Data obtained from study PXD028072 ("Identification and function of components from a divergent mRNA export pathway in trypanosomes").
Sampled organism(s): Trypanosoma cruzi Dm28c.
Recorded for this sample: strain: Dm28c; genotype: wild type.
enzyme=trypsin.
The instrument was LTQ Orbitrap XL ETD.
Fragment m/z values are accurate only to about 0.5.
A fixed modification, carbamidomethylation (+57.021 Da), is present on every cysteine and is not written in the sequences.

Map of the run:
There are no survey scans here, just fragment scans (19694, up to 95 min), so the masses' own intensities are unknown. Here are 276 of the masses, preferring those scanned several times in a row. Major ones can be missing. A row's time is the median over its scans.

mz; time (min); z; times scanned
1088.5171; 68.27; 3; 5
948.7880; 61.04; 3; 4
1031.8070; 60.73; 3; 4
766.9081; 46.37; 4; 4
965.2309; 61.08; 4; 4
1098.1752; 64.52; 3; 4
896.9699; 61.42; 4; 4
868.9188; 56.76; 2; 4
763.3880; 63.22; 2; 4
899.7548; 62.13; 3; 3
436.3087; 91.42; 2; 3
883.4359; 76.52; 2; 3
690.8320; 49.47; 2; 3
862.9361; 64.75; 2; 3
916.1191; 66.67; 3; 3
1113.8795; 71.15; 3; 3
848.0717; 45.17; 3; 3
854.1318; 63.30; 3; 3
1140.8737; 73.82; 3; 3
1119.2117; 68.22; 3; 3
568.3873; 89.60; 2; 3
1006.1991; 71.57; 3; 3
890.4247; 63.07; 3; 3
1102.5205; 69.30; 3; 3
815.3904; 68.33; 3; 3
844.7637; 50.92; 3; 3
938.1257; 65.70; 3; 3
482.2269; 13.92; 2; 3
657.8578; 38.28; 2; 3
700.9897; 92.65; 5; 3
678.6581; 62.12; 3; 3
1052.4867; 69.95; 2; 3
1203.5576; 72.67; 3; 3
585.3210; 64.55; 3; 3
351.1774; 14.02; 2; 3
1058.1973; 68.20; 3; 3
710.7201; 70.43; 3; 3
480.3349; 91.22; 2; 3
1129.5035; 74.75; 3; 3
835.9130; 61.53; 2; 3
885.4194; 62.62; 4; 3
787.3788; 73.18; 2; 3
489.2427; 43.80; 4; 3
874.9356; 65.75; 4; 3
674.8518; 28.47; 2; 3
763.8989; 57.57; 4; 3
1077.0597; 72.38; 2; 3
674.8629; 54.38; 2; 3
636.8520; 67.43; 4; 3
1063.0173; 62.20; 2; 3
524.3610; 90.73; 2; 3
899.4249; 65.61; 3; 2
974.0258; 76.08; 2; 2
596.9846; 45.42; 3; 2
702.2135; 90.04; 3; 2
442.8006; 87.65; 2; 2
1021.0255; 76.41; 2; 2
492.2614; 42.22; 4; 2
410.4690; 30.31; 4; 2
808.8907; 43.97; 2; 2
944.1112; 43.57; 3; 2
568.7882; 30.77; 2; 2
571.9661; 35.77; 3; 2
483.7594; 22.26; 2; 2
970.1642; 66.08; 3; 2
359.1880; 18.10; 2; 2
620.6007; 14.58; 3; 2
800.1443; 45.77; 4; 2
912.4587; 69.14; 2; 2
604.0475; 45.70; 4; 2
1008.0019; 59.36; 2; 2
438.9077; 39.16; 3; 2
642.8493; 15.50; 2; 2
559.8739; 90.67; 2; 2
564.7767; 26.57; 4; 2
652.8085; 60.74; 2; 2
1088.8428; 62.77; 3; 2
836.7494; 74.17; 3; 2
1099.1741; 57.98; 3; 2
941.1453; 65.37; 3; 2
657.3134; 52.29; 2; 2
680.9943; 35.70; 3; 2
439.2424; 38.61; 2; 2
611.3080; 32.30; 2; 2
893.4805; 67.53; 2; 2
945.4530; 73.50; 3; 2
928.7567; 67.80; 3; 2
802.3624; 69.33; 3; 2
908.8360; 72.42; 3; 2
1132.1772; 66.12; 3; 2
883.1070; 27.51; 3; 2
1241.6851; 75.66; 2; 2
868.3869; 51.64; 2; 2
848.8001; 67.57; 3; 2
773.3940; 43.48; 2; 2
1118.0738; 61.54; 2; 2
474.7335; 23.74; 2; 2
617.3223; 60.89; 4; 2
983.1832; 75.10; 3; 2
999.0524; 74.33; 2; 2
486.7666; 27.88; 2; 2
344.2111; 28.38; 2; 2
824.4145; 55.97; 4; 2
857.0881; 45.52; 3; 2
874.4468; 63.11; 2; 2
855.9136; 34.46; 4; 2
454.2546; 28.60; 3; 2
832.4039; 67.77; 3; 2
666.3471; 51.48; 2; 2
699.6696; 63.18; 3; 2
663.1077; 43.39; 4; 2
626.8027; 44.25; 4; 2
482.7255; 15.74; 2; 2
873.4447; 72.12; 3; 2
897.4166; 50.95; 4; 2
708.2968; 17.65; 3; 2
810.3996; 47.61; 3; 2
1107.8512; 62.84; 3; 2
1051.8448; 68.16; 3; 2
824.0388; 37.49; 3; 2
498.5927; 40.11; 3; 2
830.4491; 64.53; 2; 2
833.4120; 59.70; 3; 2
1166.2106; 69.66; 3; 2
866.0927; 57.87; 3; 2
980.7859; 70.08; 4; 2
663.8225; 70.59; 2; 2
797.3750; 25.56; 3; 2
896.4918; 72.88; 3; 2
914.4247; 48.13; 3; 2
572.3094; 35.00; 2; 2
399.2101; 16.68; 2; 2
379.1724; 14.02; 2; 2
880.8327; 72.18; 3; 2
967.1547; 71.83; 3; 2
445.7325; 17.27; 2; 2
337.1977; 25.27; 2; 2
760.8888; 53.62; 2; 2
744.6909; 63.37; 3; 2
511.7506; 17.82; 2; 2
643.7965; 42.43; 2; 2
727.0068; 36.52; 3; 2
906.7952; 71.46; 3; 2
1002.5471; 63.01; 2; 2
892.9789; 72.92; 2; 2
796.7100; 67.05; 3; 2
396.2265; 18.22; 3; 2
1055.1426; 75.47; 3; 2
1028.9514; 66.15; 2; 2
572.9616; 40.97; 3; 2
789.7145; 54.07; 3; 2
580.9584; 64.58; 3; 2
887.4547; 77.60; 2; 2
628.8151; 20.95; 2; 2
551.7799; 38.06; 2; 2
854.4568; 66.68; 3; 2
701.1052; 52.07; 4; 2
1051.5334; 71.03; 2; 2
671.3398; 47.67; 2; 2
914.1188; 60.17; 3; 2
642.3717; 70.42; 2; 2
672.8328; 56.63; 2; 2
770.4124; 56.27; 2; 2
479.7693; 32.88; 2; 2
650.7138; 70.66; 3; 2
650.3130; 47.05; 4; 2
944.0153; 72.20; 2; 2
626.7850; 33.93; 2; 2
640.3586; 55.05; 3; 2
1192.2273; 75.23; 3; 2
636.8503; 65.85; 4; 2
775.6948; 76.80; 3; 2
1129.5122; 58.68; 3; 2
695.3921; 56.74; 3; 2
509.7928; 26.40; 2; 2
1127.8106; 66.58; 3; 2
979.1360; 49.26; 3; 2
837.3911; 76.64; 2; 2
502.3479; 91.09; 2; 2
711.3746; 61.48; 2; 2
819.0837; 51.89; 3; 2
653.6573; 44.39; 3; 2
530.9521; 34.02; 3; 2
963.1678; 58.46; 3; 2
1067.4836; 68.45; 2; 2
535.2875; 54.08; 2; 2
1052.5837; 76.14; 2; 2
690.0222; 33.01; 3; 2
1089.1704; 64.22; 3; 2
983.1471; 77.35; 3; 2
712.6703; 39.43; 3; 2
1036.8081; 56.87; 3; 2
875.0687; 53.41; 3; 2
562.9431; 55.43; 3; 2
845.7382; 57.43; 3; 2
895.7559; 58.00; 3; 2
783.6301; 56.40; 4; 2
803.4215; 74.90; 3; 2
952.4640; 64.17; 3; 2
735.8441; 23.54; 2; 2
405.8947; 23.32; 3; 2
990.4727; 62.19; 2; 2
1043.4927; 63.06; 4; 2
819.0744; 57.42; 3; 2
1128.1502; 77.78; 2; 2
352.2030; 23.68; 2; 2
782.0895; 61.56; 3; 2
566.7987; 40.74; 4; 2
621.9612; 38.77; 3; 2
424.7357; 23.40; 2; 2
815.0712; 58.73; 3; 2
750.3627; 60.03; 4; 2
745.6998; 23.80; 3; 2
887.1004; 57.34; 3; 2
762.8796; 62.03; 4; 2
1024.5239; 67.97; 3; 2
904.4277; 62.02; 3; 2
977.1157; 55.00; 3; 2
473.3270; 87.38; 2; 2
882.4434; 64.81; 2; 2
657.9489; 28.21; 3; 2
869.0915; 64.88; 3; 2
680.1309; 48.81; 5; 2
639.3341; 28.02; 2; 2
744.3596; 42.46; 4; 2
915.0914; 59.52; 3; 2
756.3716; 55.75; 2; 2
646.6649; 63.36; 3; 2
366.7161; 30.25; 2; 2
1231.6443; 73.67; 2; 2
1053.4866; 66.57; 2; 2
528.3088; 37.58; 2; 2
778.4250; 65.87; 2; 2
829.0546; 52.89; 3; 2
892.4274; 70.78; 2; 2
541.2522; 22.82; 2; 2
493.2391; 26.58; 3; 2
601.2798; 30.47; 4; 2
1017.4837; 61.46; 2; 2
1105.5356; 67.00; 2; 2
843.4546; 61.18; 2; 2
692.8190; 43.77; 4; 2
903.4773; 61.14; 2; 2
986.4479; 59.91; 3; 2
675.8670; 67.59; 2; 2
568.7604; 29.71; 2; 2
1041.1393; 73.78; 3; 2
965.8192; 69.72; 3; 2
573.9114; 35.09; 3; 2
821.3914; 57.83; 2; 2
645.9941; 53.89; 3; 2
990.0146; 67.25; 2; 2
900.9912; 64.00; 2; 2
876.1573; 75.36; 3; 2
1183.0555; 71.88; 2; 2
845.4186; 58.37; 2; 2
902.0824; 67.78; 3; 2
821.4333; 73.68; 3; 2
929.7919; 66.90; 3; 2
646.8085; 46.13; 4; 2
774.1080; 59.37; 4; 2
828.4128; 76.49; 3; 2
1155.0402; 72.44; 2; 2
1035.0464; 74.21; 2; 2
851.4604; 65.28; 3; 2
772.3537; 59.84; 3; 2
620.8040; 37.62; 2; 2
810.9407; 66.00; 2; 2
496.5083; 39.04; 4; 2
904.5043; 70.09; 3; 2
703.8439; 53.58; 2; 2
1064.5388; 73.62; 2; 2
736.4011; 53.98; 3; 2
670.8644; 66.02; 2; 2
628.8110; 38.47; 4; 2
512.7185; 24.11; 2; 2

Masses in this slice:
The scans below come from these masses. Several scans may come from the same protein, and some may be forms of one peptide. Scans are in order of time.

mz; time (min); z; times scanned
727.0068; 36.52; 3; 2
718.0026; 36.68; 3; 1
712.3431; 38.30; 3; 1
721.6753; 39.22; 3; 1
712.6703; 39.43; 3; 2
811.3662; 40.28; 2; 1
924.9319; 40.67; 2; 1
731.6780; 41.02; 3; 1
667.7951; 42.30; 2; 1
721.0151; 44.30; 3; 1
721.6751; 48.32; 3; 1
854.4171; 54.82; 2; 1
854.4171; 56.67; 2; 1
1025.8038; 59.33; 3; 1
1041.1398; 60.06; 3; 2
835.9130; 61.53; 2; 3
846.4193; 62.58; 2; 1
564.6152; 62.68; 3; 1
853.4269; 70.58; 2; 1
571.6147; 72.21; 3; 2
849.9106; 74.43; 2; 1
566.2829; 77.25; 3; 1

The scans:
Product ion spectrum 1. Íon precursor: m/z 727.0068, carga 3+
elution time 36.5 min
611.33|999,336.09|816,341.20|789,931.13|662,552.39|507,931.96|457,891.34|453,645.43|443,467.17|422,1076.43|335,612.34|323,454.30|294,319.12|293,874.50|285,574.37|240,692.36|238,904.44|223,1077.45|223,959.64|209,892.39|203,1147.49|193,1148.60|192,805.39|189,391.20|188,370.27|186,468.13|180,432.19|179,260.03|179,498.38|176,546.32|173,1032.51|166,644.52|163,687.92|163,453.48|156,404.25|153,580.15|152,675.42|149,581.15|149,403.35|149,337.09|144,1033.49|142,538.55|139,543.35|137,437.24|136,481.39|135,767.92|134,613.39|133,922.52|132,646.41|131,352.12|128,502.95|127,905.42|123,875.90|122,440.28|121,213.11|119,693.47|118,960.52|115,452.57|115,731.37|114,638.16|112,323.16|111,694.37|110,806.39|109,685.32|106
Identified fragments:
mz,ion
319.12,y3
432.19,y4
731.37,y7
891.34,y8
1076.43,y10
1147.49,y11
574.37,y11 2+
687.92,y13 2+
767.92,y14 2+
546.32,b4
323.16,b5 2+
805.39,b6
403.35,b6 2+
904.44,b7
1032.51,b8
552.39,b9 2+
931.13,b16 2+
959.64,b17 2+
543.35,b9-H2O 2+ or y5-NH3
806.39,b6 isotope
892.39,y8 isotope
905.42,b7 isotope
1077.45,y10 isotope
Proposed peptide: M[+15.9949]REIVCVQAGQCGNQIGS[+27.9949]K (confidence 90%)
Source protein: Tubulin beta chain (P08562)

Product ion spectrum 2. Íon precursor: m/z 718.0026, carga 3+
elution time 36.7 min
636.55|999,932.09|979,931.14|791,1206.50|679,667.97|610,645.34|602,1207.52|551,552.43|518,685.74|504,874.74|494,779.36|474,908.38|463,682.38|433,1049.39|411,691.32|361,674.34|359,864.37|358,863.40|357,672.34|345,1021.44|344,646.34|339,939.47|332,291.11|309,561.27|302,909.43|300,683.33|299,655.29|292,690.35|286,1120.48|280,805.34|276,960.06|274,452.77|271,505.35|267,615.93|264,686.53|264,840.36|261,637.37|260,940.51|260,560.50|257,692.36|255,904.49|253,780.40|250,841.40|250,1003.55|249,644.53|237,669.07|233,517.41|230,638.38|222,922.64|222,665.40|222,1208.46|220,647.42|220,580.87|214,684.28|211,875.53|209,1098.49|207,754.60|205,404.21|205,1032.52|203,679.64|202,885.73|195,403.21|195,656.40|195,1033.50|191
Identified fragments:
mz,ion
291.11,y3
404.21,y4
864.37,y8
1049.39,y10
1120.48,y11
674.34,y13 2+
754.60,y14 2+
645.34,b5
805.34,b6
403.21,b6 2+
904.49,b7
452.77,b7 2+
1032.52,b8
552.43,b9 2+
580.87,b10 2+
874.74,b15 2+
960.06,b17 2+
615.93,y12-H2O 2+
665.40,y13-H2O 2+
Proposed peptide: M[+15.9949]REIVCVQAGQCGN[+0.9840]QIGSK (confidence 35%); alternatively M[+15.9949]REIVCVQAGQCGNQ[+0.9840]IGSK (confidence 35%); alternatively M[+15.9949]REIVCVQAGQ[+0.9840]CGNQIGSK (confidence 25%)
Localization is not certain.
Source protein: Tubulin beta chain (P08562)

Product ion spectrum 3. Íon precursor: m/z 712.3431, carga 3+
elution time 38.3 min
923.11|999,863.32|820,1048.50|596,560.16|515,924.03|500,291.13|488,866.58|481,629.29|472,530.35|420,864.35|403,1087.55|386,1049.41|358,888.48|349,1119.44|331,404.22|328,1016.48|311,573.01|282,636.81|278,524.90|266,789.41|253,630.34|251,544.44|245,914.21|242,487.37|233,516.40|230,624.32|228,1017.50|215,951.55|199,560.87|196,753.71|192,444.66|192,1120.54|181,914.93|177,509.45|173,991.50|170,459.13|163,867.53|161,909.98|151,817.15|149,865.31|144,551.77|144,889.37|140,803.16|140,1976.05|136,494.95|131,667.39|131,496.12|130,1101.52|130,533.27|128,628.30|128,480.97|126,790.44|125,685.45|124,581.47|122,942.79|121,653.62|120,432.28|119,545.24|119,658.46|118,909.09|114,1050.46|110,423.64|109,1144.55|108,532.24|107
Identified fragments:
mz,ion
291.13,y3
404.22,y4
532.24,y5
863.32,y8
432.28,y8 2+
991.50,y9
1048.50,y10
524.90,y10 2+
1119.44,y11
560.16,y11 2+
624.32,y12 2+
753.71,y14 2+
803.16,y15 2+
530.35,b4
629.29,b5
789.41,b6
888.48,b7
444.66,b7 2+
1016.48,b8
1087.55,b9
544.44,b9 2+
1144.55,b10
573.01,b10 2+
636.81,b11 2+
866.58,b15 2+
923.11,b16 2+
951.55,b17 2+
487.37,y9-H2O 2+
1101.52,y11-H2O
630.34,b5 isotope
790.44,b6 isotope
864.35,y8 isotope
889.37,b7 isotope
1017.50,b8 isotope
1049.41,y10 isotope
1120.54,y11 isotope
Proposed peptide: MREIVCVQAGQCGNQIGSK (confidence 99%)
Source protein: Tubulin beta chain (P08562)

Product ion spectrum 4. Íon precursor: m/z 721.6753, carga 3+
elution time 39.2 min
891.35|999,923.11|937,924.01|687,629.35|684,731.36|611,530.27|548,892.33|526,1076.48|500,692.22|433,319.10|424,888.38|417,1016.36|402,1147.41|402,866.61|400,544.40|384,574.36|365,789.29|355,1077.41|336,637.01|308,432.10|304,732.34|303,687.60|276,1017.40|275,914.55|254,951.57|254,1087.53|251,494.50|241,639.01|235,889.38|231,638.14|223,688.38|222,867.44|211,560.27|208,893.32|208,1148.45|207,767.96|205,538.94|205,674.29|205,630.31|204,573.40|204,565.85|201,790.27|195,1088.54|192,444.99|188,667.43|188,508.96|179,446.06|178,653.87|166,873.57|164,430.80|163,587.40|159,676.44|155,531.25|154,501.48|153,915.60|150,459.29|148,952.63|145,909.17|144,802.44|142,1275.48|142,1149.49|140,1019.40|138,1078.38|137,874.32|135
Relative to scan 1, the neutral mass is about 15.99 Da lighter. Recurring here: scan 1's y3, y4, y7, y8, y10, y11, y11 2+ and y14 2+. Shifted by that mass, divided by the ion's charge: scan 1's b4 to 530.27, b6 to 789.29, b7 to 888.38, b9 2+ to 544.40, b16 2+ to 923.11.
Identified fragments:
mz,ion
319.10,y3
432.10,y4
560.27,y5
674.29,y6
731.36,y7
891.35,y8
1019.40,y9
1076.48,y10
538.94,y10 2+
1147.41,y11
574.36,y11 2+
1275.48,y12
767.96,y14 2+
530.27,b4
629.35,b5
789.29,b6
888.38,b7
508.96,b8 2+
1087.53,b9
544.40,b9 2+
637.01,b11 2+
802.44,b14 2+
866.61,b15 2+
923.11,b16 2+
951.57,b17 2+
1016.36,b8 or y18 2+
531.25,b4 isotope
630.31,b5 isotope
732.34,y7 isotope
790.27,b6 isotope
889.38,b7 isotope
892.33,y8 isotope
1077.41,y10 isotope
1088.54,b9 isotope
1148.45,y11 isotope
Proposed peptide: MREIVCVQAGQCGNQIGS[+27.9949]K (confidence 90%)
Source protein: Tubulin beta chain (P08562)

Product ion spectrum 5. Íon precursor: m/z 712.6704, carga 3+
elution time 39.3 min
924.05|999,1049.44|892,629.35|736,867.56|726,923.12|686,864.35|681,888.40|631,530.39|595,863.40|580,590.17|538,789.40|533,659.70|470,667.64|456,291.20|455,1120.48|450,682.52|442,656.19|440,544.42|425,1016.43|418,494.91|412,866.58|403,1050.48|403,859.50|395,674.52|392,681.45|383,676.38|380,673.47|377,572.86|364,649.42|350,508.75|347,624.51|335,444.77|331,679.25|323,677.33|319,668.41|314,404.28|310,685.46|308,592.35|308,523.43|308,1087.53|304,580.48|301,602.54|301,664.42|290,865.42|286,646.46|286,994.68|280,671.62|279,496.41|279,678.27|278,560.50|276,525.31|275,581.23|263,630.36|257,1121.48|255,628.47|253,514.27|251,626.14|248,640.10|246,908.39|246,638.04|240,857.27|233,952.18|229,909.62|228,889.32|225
Relative to scan 3, this peptide measures about 0.98 Da heavier. Recurring here: scan 3's b8, b9, b9 2+, b10 2+, y3, y4, y8 and y10 2+.
Identified fragments:
mz,ion
291.20,y3
404.28,y4
646.46,y6
863.40,y8
1049.44,y10
525.31,y10 2+
1120.48,y11
674.52,y13 2+
629.35,b5
789.40,b6
888.40,b7
444.77,b7 2+
1016.43,b8
508.75,b8 2+
1087.53,b9
544.42,b9 2+
572.86,b10 2+
952.18,b17 2+
514.27,y5-H2O
630.36,b5 isotope
889.32,b7 isotope
1050.48,y10 isotope
1121.48,y11 isotope
Proposed peptide: MREIVCVQAGQ[+0.9840]CGNQIGSK (confidence 75%); alternatively MREIVCVQAGQCGN[+0.9840]QIGSK (confidence 15%)
Localization is not certain.
Source protein: Tubulin beta chain (P08562)

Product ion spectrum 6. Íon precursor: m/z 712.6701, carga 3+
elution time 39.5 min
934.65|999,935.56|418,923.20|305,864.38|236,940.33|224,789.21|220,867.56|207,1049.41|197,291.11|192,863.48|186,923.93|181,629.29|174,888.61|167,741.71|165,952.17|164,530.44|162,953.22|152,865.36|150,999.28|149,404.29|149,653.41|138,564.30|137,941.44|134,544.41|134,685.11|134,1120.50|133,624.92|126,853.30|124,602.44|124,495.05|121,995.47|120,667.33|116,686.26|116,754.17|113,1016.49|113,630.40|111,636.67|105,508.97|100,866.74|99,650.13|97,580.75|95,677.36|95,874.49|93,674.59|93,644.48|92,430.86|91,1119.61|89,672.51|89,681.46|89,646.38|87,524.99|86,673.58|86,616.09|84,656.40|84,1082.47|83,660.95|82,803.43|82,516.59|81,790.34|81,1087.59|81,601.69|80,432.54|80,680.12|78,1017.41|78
Identified fragments:
mz,ion
291.11,y3
404.29,y4
864.38,y8
1049.41,y10
1120.50,y11
624.92,y12 2+
674.59,y13 2+
629.29,b5
1016.49,b8
508.97,b8 2+
1087.59,b9
544.41,b9 2+
923.20,b16 2+
952.17,b17 2+
995.47,b18 2+
865.36,y8 isotope
1017.41,b8 isotope
Proposed peptide: MREIVCVQAGQCGN[+0.9840]QIGSK (confidence 40%); alternatively MREIVCVQAGQCGNQ[+0.9840]IGSK (confidence 40%); alternatively MREIVCVQAGQ[+0.9840]CGNQIGSK (confidence 15%)
Localization is not certain.
Source protein: Tubulin beta chain (P08562)

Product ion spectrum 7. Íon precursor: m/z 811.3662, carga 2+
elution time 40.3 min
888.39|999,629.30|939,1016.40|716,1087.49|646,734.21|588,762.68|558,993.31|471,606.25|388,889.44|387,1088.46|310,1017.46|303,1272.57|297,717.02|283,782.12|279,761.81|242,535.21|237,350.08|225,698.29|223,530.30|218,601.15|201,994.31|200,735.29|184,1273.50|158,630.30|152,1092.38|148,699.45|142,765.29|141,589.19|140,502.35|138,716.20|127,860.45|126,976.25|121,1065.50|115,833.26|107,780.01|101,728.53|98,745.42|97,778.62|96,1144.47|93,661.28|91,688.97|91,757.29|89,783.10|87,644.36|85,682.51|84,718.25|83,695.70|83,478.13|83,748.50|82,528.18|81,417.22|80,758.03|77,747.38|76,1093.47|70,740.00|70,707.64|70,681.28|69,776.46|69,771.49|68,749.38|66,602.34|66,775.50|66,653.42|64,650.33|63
Relative to scan 3, this peptide measures about 513.29 Da lighter. Recurring here: that scan's b4, b5, b7, b8, b9 and b10. Moved by the same mass: that scan's y8 to 350.08 (y3 here), y9 to 478.13 (y4 here), y10 to 535.21 (y5 here), y11 to 606.25 (y6 here).
Identified fragments:
mz,ion
350.08,y3
478.13,y4
535.21,y5
606.25,y6
734.21,y7
833.26,y8
993.31,y9
1092.38,y10
417.22,b3
530.30,b4
629.30,b5
888.39,b7
1016.40,b8
1087.49,b9
1144.47,b10
1272.57,b11
589.19,y6-NH3
771.49,b6-H2O
860.45,a7
630.30,b5 isotope
735.29,y7 isotope
889.44,b7 isotope
994.31,y9 isotope
1017.46,b8 isotope
1088.46,b9 isotope
1093.47,y10 isotope
1273.50,b11 isotope
Proposed peptide: MREIVCVQAGQCGN (confidence 99%)
Source protein: Tubulin beta chain (P08562)

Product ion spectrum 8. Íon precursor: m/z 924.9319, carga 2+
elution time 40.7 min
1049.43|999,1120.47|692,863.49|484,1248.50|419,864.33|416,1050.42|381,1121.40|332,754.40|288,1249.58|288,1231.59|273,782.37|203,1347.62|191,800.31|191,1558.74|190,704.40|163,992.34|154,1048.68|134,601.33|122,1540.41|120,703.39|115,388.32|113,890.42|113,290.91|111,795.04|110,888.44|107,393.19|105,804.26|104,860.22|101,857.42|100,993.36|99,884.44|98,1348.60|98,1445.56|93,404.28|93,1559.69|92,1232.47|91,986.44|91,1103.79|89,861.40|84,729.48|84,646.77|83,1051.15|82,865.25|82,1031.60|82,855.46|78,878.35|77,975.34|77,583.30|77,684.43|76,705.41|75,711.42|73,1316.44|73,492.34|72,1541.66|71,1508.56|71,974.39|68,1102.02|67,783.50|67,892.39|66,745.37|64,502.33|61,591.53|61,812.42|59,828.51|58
Against scan 3, this peptide measures about 286.16 Da lighter. Recurring here: that scan's y3, y4 and y8.
Identified fragments:
mz,ion
290.91,y3
404.28,y4
703.39,y7
863.49,y8
992.34,y9
1049.43,y10
1120.47,y11
1248.50,y12
1347.62,y13
754.40,y14 2+
502.33,b4
601.33,b5
729.48,b6
800.31,b7
857.42,b8
986.44,b9
1445.56,b13
1558.74,b14
974.39,y9-H2O
975.34,y9-NH3
1231.59,y12-NH3
745.37,y14-H2O 2+
795.04,y15-H2O 2+
583.30,b5-H2O
711.42,b6-H2O
782.37,b7-H2O
1541.66,b14-NH3
993.36,y9 isotope
1050.42,y10 isotope
1121.40,y11 isotope
1232.47,y12-NH3 isotope
1249.58,y12 isotope
1348.60,y13 isotope
1559.69,b14 isotope
Proposed peptide: EIVCVQAGQ[+0.9840]CGNQIGSK (confidence 55%); alternatively EIVCVQAGQCGN[+0.9840]QIGSK (confidence 25%); alternatively EIVCVQAGQCGNQ[+0.9840]IGSK (confidence 20%)
Localization is not certain.
Source protein: Tubulin beta chain (P08562)

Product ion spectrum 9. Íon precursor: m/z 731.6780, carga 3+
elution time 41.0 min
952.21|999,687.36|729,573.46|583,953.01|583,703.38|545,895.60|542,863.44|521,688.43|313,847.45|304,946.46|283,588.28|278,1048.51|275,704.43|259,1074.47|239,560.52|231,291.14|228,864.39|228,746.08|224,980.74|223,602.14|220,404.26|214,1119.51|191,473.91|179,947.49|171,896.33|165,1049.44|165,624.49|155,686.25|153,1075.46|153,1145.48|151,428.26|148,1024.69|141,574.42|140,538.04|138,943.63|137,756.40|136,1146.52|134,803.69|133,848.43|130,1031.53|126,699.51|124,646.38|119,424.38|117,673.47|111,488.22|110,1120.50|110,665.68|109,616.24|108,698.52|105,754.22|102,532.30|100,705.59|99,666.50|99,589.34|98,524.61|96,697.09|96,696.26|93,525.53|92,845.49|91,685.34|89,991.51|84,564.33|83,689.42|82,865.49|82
Against scan 3, the neutral mass is about 58.00 Da heavier. Shared peaks include that scan's y4, y5, y8, y9, y10, y11, y11 2+ and y12 2+. Moved by the same mass, divided by the ion's charge: scan 3's b4 to 588.28, b5 to 687.36, b6 to 847.45, b7 to 946.46, b7 2+ to 473.91.
Identified fragments:
mz,ion
291.14,y3
404.26,y4
532.30,y5
646.38,y6
703.38,y7
863.44,y8
991.51,y9
1048.51,y10
1119.51,y11
560.52,y11 2+
624.49,y12 2+
803.69,y15 2+
588.28,b4
687.36,b5
847.45,b6
424.38,b6 2+
946.46,b7
473.91,b7 2+
1074.47,b8
1145.48,b9
573.46,b9 2+
602.14,b10 2+
746.08,b12 2+
895.60,b15 2+
952.21,b16 2+
980.74,b17 2+
685.34,y7-H2O
589.34,b4 isotope
688.43,b5 isotope
704.43,y7 isotope
848.43,b6 isotope
864.39,y8 isotope
947.49,b7 isotope
1049.44,y10 isotope
1075.46,b8 isotope
1120.50,y11 isotope
1146.52,b9 isotope
Proposed peptide: [+42.0106]-M[+15.9949]REIVCVQAGQCGNQIGSK (confidence 99%)
Source protein: Tubulin beta chain (P08562)

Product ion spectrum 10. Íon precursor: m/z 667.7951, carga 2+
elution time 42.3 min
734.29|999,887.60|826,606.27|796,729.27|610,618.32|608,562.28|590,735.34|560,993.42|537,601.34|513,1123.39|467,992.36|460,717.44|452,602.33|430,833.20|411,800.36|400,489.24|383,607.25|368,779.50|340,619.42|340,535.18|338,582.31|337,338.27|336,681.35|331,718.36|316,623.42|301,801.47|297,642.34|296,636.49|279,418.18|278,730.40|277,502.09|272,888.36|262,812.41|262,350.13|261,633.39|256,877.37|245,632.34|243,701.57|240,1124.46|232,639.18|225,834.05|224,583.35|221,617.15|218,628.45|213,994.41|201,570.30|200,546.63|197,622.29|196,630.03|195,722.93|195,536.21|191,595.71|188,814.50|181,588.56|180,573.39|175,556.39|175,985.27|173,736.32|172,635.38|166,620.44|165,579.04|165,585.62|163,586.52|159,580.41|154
Relative to scan 7, the neutral mass is about 287.14 Da lighter. Shared peaks include scan 7's y3, y5, y6, y7, y8 and y9. Moved by the same mass: that scan's b7 to 601.34 (b5 here), b8 to 729.27 (b6 here), b9 to 800.36 (b7 here).
Identified fragments:
mz,ion
350.13,y3
535.18,y5
606.27,y6
734.29,y7
833.20,y8
993.42,y9
502.09,b4
601.34,b5
729.27,b6
800.36,b7
573.39,a5
607.25,y6 isotope
730.40,b6 isotope
735.34,y7 isotope
834.05,y8 isotope
994.41,y9 isotope
Proposed peptide: EIVCVQAGQCGN (confidence 99%)
Source protein: Tubulin beta chain (P08562)

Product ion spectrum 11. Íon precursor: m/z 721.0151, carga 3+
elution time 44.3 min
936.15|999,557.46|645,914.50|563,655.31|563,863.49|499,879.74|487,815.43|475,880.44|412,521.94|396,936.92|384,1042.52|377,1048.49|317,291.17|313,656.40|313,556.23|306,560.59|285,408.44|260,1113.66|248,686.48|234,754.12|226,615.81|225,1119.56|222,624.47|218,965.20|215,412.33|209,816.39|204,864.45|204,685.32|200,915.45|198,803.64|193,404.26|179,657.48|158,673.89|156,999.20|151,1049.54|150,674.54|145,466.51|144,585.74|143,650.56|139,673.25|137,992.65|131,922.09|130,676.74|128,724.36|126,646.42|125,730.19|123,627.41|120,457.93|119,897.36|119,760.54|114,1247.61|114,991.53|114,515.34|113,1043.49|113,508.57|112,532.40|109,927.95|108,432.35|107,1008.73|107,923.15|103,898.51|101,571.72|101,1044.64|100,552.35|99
Compared with scan 3, the neutral mass is about 26.02 Da heavier. The peaks in common include scan 3's y8 2+, y9, y10, y11, y11 2+, y12 2+, y14 2+ and y15 2+. Moved by the same mass, divided by the ion's charge: scan 3's b4 to 556.23, b5 to 655.31, b7 to 914.50, b7 2+ to 457.93, b8 to 1042.52.
Identified fragments:
mz,ion
291.17,y3
404.26,y4
532.40,y5
646.42,y6
863.49,y8
432.35,y8 2+
991.53,y9
1048.49,y10
1119.56,y11
560.59,y11 2+
1247.61,y12
624.47,y12 2+
673.89,y13 2+
754.12,y14 2+
803.64,y15 2+
556.23,b4
655.31,b5
408.44,b6 2+
914.50,b7
457.93,b7 2+
1042.52,b8
521.94,b8 2+
1113.66,b9
557.46,b9 2+
585.74,b10 2+
730.19,b12 2+
879.74,b15 2+
936.15,b16 2+
515.34,y5-NH3
999.20,b18-H2O 2+
627.41,a5
815.43,b6 or b14 2+
656.40,b5 isotope
864.45,y8 isotope
915.45,b7 isotope
1043.49,b8 isotope
1049.54,y10 isotope
Proposed peptide: [+26.0157]-MREIVCVQAGQCGNQIGSK (confidence 80%)
Source protein: Tubulin beta chain (P08562), if the peptide is right

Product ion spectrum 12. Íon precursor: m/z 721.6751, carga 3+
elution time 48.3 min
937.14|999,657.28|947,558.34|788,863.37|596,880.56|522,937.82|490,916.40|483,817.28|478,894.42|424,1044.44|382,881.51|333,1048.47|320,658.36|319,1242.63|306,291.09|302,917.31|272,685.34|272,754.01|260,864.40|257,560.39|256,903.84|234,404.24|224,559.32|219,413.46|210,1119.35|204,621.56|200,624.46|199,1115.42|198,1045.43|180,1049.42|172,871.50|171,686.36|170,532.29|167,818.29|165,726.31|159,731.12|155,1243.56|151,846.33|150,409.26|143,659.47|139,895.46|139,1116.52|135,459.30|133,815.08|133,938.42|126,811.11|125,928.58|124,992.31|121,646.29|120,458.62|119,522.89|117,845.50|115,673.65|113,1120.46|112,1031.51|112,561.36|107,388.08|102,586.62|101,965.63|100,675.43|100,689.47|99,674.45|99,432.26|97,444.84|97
Against scan 3, this peptide measures about 28.00 Da heavier. Recurring here: that scan's y5, y8, y8 2+, y10, y11, y11 2+, y12 2+ and y14 2+. Shifted by that mass, divided by the ion's charge: scan 3's b5 to 657.28, b6 to 817.28, b7 to 916.40, b7 2+ to 458.62, b8 to 1044.44.
Identified fragments:
mz,ion
291.09,y3
404.24,y4
532.29,y5
646.29,y6
863.37,y8
432.26,y8 2+
1048.47,y10
1119.35,y11
560.39,y11 2+
624.46,y12 2+
673.65,y13 2+
754.01,y14 2+
657.28,b5
817.28,b6
409.26,b6 2+
916.40,b7
458.62,b7 2+
1044.44,b8
522.89,b8 2+
1115.42,b9
558.34,b9 2+
586.62,b10 2+
731.12,b12 2+
880.56,b15 2+
937.14,b16 2+
965.63,b17 2+
685.34,y7-H2O
846.33,y8-NH3
871.50,b15-H2O 2+
658.36,b5 isotope
818.29,b6 isotope
864.40,y8 isotope
917.31,b7 isotope
1045.43,b8 isotope
1049.42,y10 isotope
1116.52,b9 isotope
1120.46,y11 isotope
Proposed peptide: [+27.9949]-MREIVCVQAGQCGNQIGSK (confidence 80%)
Source protein: Tubulin beta chain (P08562), if the peptide is right

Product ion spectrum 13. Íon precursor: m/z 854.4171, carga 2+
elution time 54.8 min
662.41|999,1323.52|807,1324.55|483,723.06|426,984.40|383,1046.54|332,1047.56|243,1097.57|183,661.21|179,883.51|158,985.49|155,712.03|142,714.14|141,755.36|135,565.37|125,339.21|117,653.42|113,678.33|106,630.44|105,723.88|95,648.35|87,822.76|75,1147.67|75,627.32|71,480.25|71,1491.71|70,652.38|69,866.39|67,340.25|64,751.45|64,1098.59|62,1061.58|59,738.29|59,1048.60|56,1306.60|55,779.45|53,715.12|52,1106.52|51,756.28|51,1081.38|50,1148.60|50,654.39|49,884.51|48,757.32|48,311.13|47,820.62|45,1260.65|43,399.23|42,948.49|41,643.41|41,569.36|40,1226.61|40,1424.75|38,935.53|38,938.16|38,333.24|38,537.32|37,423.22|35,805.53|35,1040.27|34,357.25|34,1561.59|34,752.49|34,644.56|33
Identified fragments:
mz,ion
333.24,y3
480.25,y4
627.32,y5
755.36,y6
883.51,y7
984.40,y8
1097.57,y9
1226.61,y10
1323.52,y11
662.41,y11 2+
712.03,y12 2+
738.29,y6-NH3
866.39,y7-NH3
1306.60,y11-NH3
653.42,y11-H2O 2+
1491.71,y13-H2O
935.53,b9-H2O
357.25,a4
756.28,y6 isotope
884.51,y7 isotope
985.49,y8 isotope
1098.59,y9 isotope
1324.55,y11 isotope
Proposed peptide: [+27.9949]-GLSVPELTQQM[+15.9949]FDAK (confidence 60%); alternatively GLS[+27.9949]VPELTQQM[+15.9949]FDAK (confidence 30%)
Localization is not certain.
Source protein: a variant or close relative of Tubulin beta chain (P08562)

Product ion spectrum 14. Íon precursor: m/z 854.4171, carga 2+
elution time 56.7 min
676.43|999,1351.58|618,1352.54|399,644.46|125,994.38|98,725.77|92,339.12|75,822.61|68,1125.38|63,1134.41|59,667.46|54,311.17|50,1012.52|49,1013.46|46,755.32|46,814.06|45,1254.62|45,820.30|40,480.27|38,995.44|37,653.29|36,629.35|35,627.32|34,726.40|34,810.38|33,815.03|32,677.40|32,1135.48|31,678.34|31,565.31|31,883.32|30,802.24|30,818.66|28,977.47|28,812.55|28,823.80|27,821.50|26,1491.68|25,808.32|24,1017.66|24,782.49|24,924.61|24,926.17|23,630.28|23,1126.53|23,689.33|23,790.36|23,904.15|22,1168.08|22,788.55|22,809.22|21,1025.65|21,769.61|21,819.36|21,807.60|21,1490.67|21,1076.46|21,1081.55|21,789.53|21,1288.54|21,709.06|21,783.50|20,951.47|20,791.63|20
Identified fragments:
mz,ion
480.27,y4
627.32,y5
755.32,y6
883.32,y7
1012.52,y8
1254.62,y10
1351.58,y11
676.43,y11 2+
725.77,y12 2+
1081.55,b10
1490.67,b13
994.38,y8-H2O
339.12,b4-H2O
565.31,b6-H2O
1352.54,y11 isotope
Proposed peptide: GLSVPELT[+27.9949]QQM[+15.9949]FDAK (confidence 90%)
Source protein: a variant or close relative of Tubulin beta chain (P08562)

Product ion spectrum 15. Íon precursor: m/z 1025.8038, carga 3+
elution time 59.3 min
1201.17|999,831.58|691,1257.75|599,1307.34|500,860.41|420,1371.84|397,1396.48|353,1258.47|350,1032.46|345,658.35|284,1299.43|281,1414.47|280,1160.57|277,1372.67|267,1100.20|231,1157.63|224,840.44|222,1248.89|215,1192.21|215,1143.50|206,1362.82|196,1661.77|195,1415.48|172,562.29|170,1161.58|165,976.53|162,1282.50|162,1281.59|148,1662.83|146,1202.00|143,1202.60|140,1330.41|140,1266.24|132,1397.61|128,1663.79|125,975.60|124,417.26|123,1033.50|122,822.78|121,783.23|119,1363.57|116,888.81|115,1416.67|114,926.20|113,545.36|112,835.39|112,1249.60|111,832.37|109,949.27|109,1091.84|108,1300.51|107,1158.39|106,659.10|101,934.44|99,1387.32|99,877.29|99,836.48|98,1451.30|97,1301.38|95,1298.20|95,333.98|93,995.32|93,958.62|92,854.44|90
Identified fragments:
mz,ion
417.26,y3
545.36,y4
658.35,y5
860.41,y7
1032.46,y9
1160.57,y10
783.23,y14 2+
1661.77,y15
831.58,y15 2+
888.81,y16 2+
1100.20,y20 2+
1157.63,y21 2+
1201.17,y22 2+
1257.75,y23 2+
1307.34,y24 2+
1371.84,y25 2+
333.98,b2
562.29,b4
1299.43,b11
1414.47,b12
835.39,b15 2+
958.62,b17 2+
1266.24,b23 2+
1330.41,b24 2+
1451.30,b26 2+
1298.20,y24-H2O 2+
1281.59,b11-H2O
1396.48,b12-H2O
877.29,b7 or b16 2+
1033.50,y9 isotope
1161.58,y10 isotope
1300.51,b11 isotope
1397.61,b12-H2O isotope
1415.48,b12 isotope
1662.83,y15 isotope
Proposed peptide: FWEVISDEHGVDPTGT[-18.0106]YQGDSDLQLER (confidence 70%); alternatively FWEVISDEHGVDPT[-18.0106]GTYQGDSDLQLER (confidence 20%)
Localization is not certain.
Source protein: Tubulin beta chain (P08562)

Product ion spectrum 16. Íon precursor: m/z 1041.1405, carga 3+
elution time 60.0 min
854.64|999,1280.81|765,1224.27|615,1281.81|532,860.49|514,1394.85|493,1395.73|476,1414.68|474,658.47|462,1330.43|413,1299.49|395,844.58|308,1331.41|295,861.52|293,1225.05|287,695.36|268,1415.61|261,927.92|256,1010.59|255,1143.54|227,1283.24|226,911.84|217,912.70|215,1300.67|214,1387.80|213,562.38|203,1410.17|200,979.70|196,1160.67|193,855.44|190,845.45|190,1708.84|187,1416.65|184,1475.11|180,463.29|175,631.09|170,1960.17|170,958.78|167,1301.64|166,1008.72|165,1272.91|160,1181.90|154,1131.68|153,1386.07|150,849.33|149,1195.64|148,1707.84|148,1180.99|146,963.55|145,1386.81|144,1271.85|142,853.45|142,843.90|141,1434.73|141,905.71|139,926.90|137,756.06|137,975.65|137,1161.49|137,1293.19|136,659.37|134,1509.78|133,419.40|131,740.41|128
Identified fragments:
mz,ion
658.47,y5
860.49,y7
975.65,y8
1160.67,y10
1509.78,y13
1707.84,y15
854.64,y15 2+
911.84,y16 2+
1180.99,y21 2+
1224.27,y22 2+
1280.81,y23 2+
1330.43,y24 2+
1394.85,y25 2+
463.29,b3
562.38,b4
1143.54,b9
1299.49,b11
1414.68,b12
1131.68,b20 2+
1434.73,y12-H2O
1271.85,y23-H2O 2+
659.37,y5 isotope
861.52,y7 isotope
1161.49,y10 isotope
1300.67,b11 isotope
1415.61,b12 isotope
1708.84,y15 isotope
Proposed peptide: FWEVISDEHGVDPTGT[+27.9949]YQGDSDLQLER (confidence 50%); alternatively FWEVISDEHGVDPT[+27.9949]GTYQGDSDLQLER (confidence 35%)
Localization is not certain.
Source protein: Tubulin beta chain (P08562)

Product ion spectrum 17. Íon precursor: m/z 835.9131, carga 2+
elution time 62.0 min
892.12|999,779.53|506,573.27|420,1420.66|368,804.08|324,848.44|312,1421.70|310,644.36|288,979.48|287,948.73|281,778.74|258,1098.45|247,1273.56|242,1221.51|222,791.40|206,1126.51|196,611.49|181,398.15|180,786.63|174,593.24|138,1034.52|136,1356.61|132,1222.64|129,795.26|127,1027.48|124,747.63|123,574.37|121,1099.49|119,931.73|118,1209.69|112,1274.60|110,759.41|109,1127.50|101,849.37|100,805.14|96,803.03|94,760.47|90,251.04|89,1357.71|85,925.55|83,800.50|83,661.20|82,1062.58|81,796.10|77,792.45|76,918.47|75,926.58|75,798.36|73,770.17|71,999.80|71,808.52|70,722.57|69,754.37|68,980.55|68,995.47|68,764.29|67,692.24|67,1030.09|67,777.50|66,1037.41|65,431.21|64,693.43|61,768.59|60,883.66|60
Identified fragments:
mz,ion
573.27,y5
644.36,y6
791.40,y7
848.44,y8
979.48,y9
1126.51,y10
1273.56,y11
1420.66,y12
779.53,y13 2+
251.04,b2
398.15,b3
692.24,b5
1027.48,b8
1098.45,b9
795.26,a6
574.37,y5 isotope
792.45,y7 isotope
849.37,y8 isotope
980.55,y9 isotope
1099.49,b9 isotope
1127.50,y10 isotope
1274.60,y11 isotope
1421.70,y12 isotope
Proposed peptide: LHFFM[+15.9949]MGFAPLTSR (confidence 85%); alternatively LHFFMM[+15.9949]GFAPLTSR (confidence 15%)
Localization is not certain.
Source protein: a variant or close relative of Tubulin beta chain (P08562)

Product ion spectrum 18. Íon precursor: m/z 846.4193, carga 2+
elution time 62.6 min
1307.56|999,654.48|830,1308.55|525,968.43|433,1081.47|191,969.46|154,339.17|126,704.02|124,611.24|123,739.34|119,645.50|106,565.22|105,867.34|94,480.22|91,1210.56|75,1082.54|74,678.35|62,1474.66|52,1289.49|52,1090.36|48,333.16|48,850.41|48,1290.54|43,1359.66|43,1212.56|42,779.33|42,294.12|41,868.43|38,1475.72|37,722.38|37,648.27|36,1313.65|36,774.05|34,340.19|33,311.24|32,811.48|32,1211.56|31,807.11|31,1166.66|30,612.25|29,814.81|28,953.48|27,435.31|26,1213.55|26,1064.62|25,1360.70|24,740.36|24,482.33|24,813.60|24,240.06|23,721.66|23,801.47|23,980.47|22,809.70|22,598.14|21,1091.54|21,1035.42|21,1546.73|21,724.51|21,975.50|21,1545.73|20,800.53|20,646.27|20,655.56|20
Compared with scan 14, the neutral mass is about 16.00 Da lighter. The peaks in common include scan 14's y4. Shifted by that mass: that scan's b13 to 1474.66, y6 to 739.34, y7 to 867.34.
Identified fragments:
mz,ion
333.16,y3
480.22,y4
739.34,y6
867.34,y7
968.43,y8
1081.47,y9
1210.56,y10
1307.56,y11
654.48,y11 2+
704.02,y12 2+
482.33,b5
953.48,b9
1212.56,b11
1359.66,b12
1474.66,b13
1545.73,b14
722.38,y6-NH3
850.41,y7-NH3
645.50,y11-H2O 2+
611.24,y5 or b6
740.36,y6 isotope
868.43,y7 isotope
969.46,y8 isotope
1082.54,y9 isotope
1211.56,y10 isotope
1213.55,b11 isotope
1308.55,y11 isotope
1360.70,b12 isotope
1546.73,b14 isotope
Proposed peptide: [+27.9949]-GLSVPELTQQMFDAK (confidence 80%); alternatively GLS[+27.9949]VPELTQQMFDAK (confidence 10%)
Localization is not certain.
Source protein: a variant or close relative of Tubulin beta chain (P08562)

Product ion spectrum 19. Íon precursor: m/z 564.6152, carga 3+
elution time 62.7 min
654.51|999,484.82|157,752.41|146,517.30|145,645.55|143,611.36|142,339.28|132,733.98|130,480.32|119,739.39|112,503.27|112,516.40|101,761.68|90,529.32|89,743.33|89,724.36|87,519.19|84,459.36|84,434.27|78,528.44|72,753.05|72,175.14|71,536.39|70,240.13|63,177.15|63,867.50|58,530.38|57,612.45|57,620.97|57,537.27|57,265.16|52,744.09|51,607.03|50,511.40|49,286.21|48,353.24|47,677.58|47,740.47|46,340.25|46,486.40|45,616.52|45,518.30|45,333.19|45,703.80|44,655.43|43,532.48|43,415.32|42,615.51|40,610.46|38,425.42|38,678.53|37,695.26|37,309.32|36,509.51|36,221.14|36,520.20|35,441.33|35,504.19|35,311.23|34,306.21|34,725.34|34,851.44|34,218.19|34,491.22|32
Identified fragments:
mz,ion
218.19,y2
333.19,y3
480.32,y4
739.39,y6
867.50,y7
434.27,y7 2+
484.82,y8 2+
654.51,y11 2+
761.68,y13 2+
286.21,b3
724.36,b7
645.55,y11-H2O 2+
752.41,y13-H2O 2+
611.36,y5 or b6
725.34,b7 isotope
740.47,y6 isotope
Proposed peptide: GLS[+27.9949]VPELTQQMFDAK (confidence 45%); alternatively [+27.9949]-GLSVPELTQQMFDAK (confidence 40%)
Localization is not certain.
Source protein: a variant or close relative of Tubulin beta chain (P08562)

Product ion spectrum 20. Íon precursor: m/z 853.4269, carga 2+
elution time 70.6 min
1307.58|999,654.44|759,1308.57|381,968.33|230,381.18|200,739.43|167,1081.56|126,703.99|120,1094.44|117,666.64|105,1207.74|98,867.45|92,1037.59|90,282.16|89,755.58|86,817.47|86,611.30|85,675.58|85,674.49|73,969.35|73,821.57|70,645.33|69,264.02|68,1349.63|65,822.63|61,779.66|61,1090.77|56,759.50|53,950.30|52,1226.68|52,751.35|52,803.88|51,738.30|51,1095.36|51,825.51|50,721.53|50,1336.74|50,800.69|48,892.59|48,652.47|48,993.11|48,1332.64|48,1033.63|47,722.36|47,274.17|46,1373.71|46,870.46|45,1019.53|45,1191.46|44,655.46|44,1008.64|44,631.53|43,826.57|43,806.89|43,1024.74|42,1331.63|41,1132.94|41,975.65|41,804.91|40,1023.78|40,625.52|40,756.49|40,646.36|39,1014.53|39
Identified fragments:
mz,ion
611.30,y5
739.43,y6
867.45,y7
968.33,y8
1081.56,y9
1307.58,y11
654.44,y11 2+
703.99,y12 2+
803.88,y14 2+
1226.68,b11
1373.71,b12
282.16,b3-H2O
381.18,b4-H2O
821.57,b8-H2O
969.35,y8 isotope
1308.57,y11 isotope
Proposed peptide: [+42.0106]-GLSVPELTQQMFDAK (confidence 85%)
Source protein: a variant or close relative of Tubulin beta chain (P08562)

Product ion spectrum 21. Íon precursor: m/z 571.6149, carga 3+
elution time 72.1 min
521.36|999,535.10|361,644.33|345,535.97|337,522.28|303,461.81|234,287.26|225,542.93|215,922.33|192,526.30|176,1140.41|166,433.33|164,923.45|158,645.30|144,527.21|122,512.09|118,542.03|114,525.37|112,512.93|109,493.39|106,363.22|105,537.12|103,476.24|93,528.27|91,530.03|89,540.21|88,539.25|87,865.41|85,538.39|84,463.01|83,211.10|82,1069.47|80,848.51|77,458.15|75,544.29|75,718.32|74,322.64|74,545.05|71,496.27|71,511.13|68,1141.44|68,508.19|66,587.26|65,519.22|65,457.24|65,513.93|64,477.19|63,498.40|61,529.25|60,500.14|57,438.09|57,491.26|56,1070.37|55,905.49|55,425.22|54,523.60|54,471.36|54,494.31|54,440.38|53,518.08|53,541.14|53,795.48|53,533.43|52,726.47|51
Relative to scan 17, the neutral mass is about 42.01 Da heavier. Shared peaks include scan 17's y6 and y8. Shifted by that mass: scan 17's b8 to 1069.47, b9 to 1140.41.
Identified fragments:
mz,ion
363.22,y3
476.24,y4
287.26,y5 2+
644.33,y6
322.64,y6 2+
848.51,y8
498.40,y9 2+
587.26,b4
718.32,b5
865.41,b6
433.33,b6 2+
922.33,b7
461.81,b7 2+
1069.47,b8
535.10,b8 2+
1140.41,b9
726.47,b12 2+
458.15,y4-H2O
526.30,b8-H2O 2+
645.30,y6 isotope
1070.37,b8 isotope
1141.44,b9 isotope
Proposed peptide: [+42.0106]-LHFFMM[+15.9949]GFAPLTSR (confidence 75%); alternatively [+42.0106]-LHFFM[+15.9949]MGFAPLTSR (confidence 5%)
Localization is not certain.
Source protein: a variant or close relative of Tubulin beta chain (P08562), if the peptide is right

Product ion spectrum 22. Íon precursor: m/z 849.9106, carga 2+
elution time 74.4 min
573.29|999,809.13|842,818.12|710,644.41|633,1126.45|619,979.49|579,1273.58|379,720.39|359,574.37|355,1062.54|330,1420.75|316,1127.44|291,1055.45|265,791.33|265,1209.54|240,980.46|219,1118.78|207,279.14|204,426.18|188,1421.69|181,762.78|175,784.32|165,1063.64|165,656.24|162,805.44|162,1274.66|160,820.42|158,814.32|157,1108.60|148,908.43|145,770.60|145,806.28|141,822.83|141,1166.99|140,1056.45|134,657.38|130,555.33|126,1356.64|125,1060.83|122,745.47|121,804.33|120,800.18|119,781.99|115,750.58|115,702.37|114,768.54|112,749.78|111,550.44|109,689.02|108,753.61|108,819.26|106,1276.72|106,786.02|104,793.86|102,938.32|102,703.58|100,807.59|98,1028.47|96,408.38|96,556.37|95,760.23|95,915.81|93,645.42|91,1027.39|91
Relative to scan 17, this peptide measures about 28.00 Da heavier. Recurring here: scan 17's y6, y7, y9, y11 and y12. Moved by the same mass: scan 17's b2 to 279.14, b3 to 426.18, b5 to 720.39, b8 to 1055.45.
Identified fragments:
mz,ion
644.41,y6
791.33,y7
979.49,y9
1273.58,y11
1420.75,y12
279.14,b2
426.18,b3
720.39,b5
908.43,b7
1055.45,b8
555.33,y5-H2O or b4-H2O
573.29,y5 or b4
1126.45,y10 or b9
645.42,y6 isotope
980.46,y9 isotope
1056.45,b8 isotope
1274.66,y11 isotope
1421.69,y12 isotope
Proposed peptide: [+27.9949]-LHFFM[+15.9949]MGFAPLTSR (confidence 85%)
Source protein: a variant or close relative of Tubulin beta chain (P08562)

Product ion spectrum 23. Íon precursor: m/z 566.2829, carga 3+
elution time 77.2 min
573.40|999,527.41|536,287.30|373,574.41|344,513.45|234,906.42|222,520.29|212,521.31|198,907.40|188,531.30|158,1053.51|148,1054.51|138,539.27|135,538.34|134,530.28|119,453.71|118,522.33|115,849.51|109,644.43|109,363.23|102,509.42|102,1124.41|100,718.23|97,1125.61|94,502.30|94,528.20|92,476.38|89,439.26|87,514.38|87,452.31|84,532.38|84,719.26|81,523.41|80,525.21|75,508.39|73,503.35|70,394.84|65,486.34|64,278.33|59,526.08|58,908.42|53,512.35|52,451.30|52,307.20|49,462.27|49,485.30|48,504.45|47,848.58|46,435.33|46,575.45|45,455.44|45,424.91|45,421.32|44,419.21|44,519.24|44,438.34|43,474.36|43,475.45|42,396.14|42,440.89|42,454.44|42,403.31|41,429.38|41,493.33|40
Against scan 17, the neutral mass is about 26.02 Da heavier. The peaks in common include that scan's y5, y6 and y8. Moved by the same mass: scan 17's b8 to 1053.51, b9 to 1124.41.
Identified fragments:
mz,ion
363.23,y3
476.38,y4
573.40,y5
287.30,y5 2+
644.43,y6
848.58,y8
424.91,y8 2+
520.29,y13 3+
849.51,b6
906.42,b7
453.71,b7 2+
1053.51,b8
527.41,b8 2+
1124.41,b9
718.23,b12 2+ or b5
574.41,y5 isotope
Proposed peptide: [+26.0157]-LHFFM[+15.9949]MGFAPLTSR (confidence 55%); alternatively [+26.0157]-LHFFMM[+15.9949]GFAPLTSR (confidence 25%)
Localization is not certain.
Source protein: a variant or close relative of Tubulin beta chain (P08562), if the peptide is right

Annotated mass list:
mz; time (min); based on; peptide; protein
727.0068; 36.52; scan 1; M[+15.9949]REIVCVQAGQCGNQIGS[+27.9949]K; Tubulin beta chain (P08562)
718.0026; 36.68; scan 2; M[+15.9949]REIVCVQAGQCGN[+0.9840]QIGSK (site uncertain); Tubulin beta chain (P08562)
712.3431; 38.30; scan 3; MREIVCVQAGQCGNQIGSK; Tubulin beta chain (P08562)
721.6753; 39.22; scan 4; MREIVCVQAGQCGNQIGS[+27.9949]K; Tubulin beta chain (P08562)
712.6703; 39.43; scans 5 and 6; MREIVCVQAGQ[+0.9840]CGNQIGSK (site uncertain); Tubulin beta chain (P08562)
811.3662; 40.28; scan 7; MREIVCVQAGQCGN; Tubulin beta chain (P08562)
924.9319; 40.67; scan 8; EIVCVQAGQ[+0.9840]CGNQIGSK (site uncertain); Tubulin beta chain (P08562)
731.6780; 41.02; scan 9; [+42.0106]-M[+15.9949]REIVCVQAGQCGNQIGSK; Tubulin beta chain (P08562)
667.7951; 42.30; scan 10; EIVCVQAGQCGN; Tubulin beta chain (P08562)
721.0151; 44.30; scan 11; [+26.0157]-MREIVCVQAGQCGNQIGSK (uncertain); Tubulin beta chain (P08562), if the peptide is right
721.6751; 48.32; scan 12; [+27.9949]-MREIVCVQAGQCGNQIGSK (uncertain); Tubulin beta chain (P08562), if the peptide is right
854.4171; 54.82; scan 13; [+27.9949]-GLSVPELTQQM[+15.9949]FDAK (site uncertain); a variant or close relative of Tubulin beta chain (P08562)
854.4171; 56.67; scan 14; GLSVPELT[+27.9949]QQM[+15.9949]FDAK; a variant or close relative of Tubulin beta chain (P08562)
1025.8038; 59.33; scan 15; FWEVISDEHGVDPTGT[-18.0106]YQGDSDLQLER (site uncertain); Tubulin beta chain (P08562)
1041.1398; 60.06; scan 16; FWEVISDEHGVDPTGT[+27.9949]YQGDSDLQLER (site uncertain); Tubulin beta chain (P08562)
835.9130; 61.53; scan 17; LHFFM[+15.9949]MGFAPLTSR (site uncertain); a variant or close relative of Tubulin beta chain (P08562)
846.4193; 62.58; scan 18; [+27.9949]-GLSVPELTQQMFDAK (site uncertain); a variant or close relative of Tubulin beta chain (P08562)
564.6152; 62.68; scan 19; GLS[+27.9949]VPELTQQMFDAK (site uncertain); a variant or close relative of Tubulin beta chain (P08562)
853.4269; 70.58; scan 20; [+42.0106]-GLSVPELTQQMFDAK; a variant or close relative of Tubulin beta chain (P08562)
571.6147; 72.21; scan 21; [+42.0106]-LHFFMM[+15.9949]GFAPLTSR (uncertain); a variant or close relative of Tubulin beta chain (P08562), if the peptide is right
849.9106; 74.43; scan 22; [+27.9949]-LHFFM[+15.9949]MGFAPLTSR; a variant or close relative of Tubulin beta chain (P08562)
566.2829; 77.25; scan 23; [+26.0157]-LHFFM[+15.9949]MGFAPLTSR (uncertain); a variant or close relative of Tubulin beta chain (P08562), if the peptide is right

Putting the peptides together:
- Scans 1, 2, 3, 4, 5, 6, 7, 8, 9, 10, 13, 14, 15, 16, 17, 18, 19, 20 and 22: 7 peptides of Tubulin beta chain (P08562) or of its close relatives. Scans 11, 12, 21 and 23 may belong here too.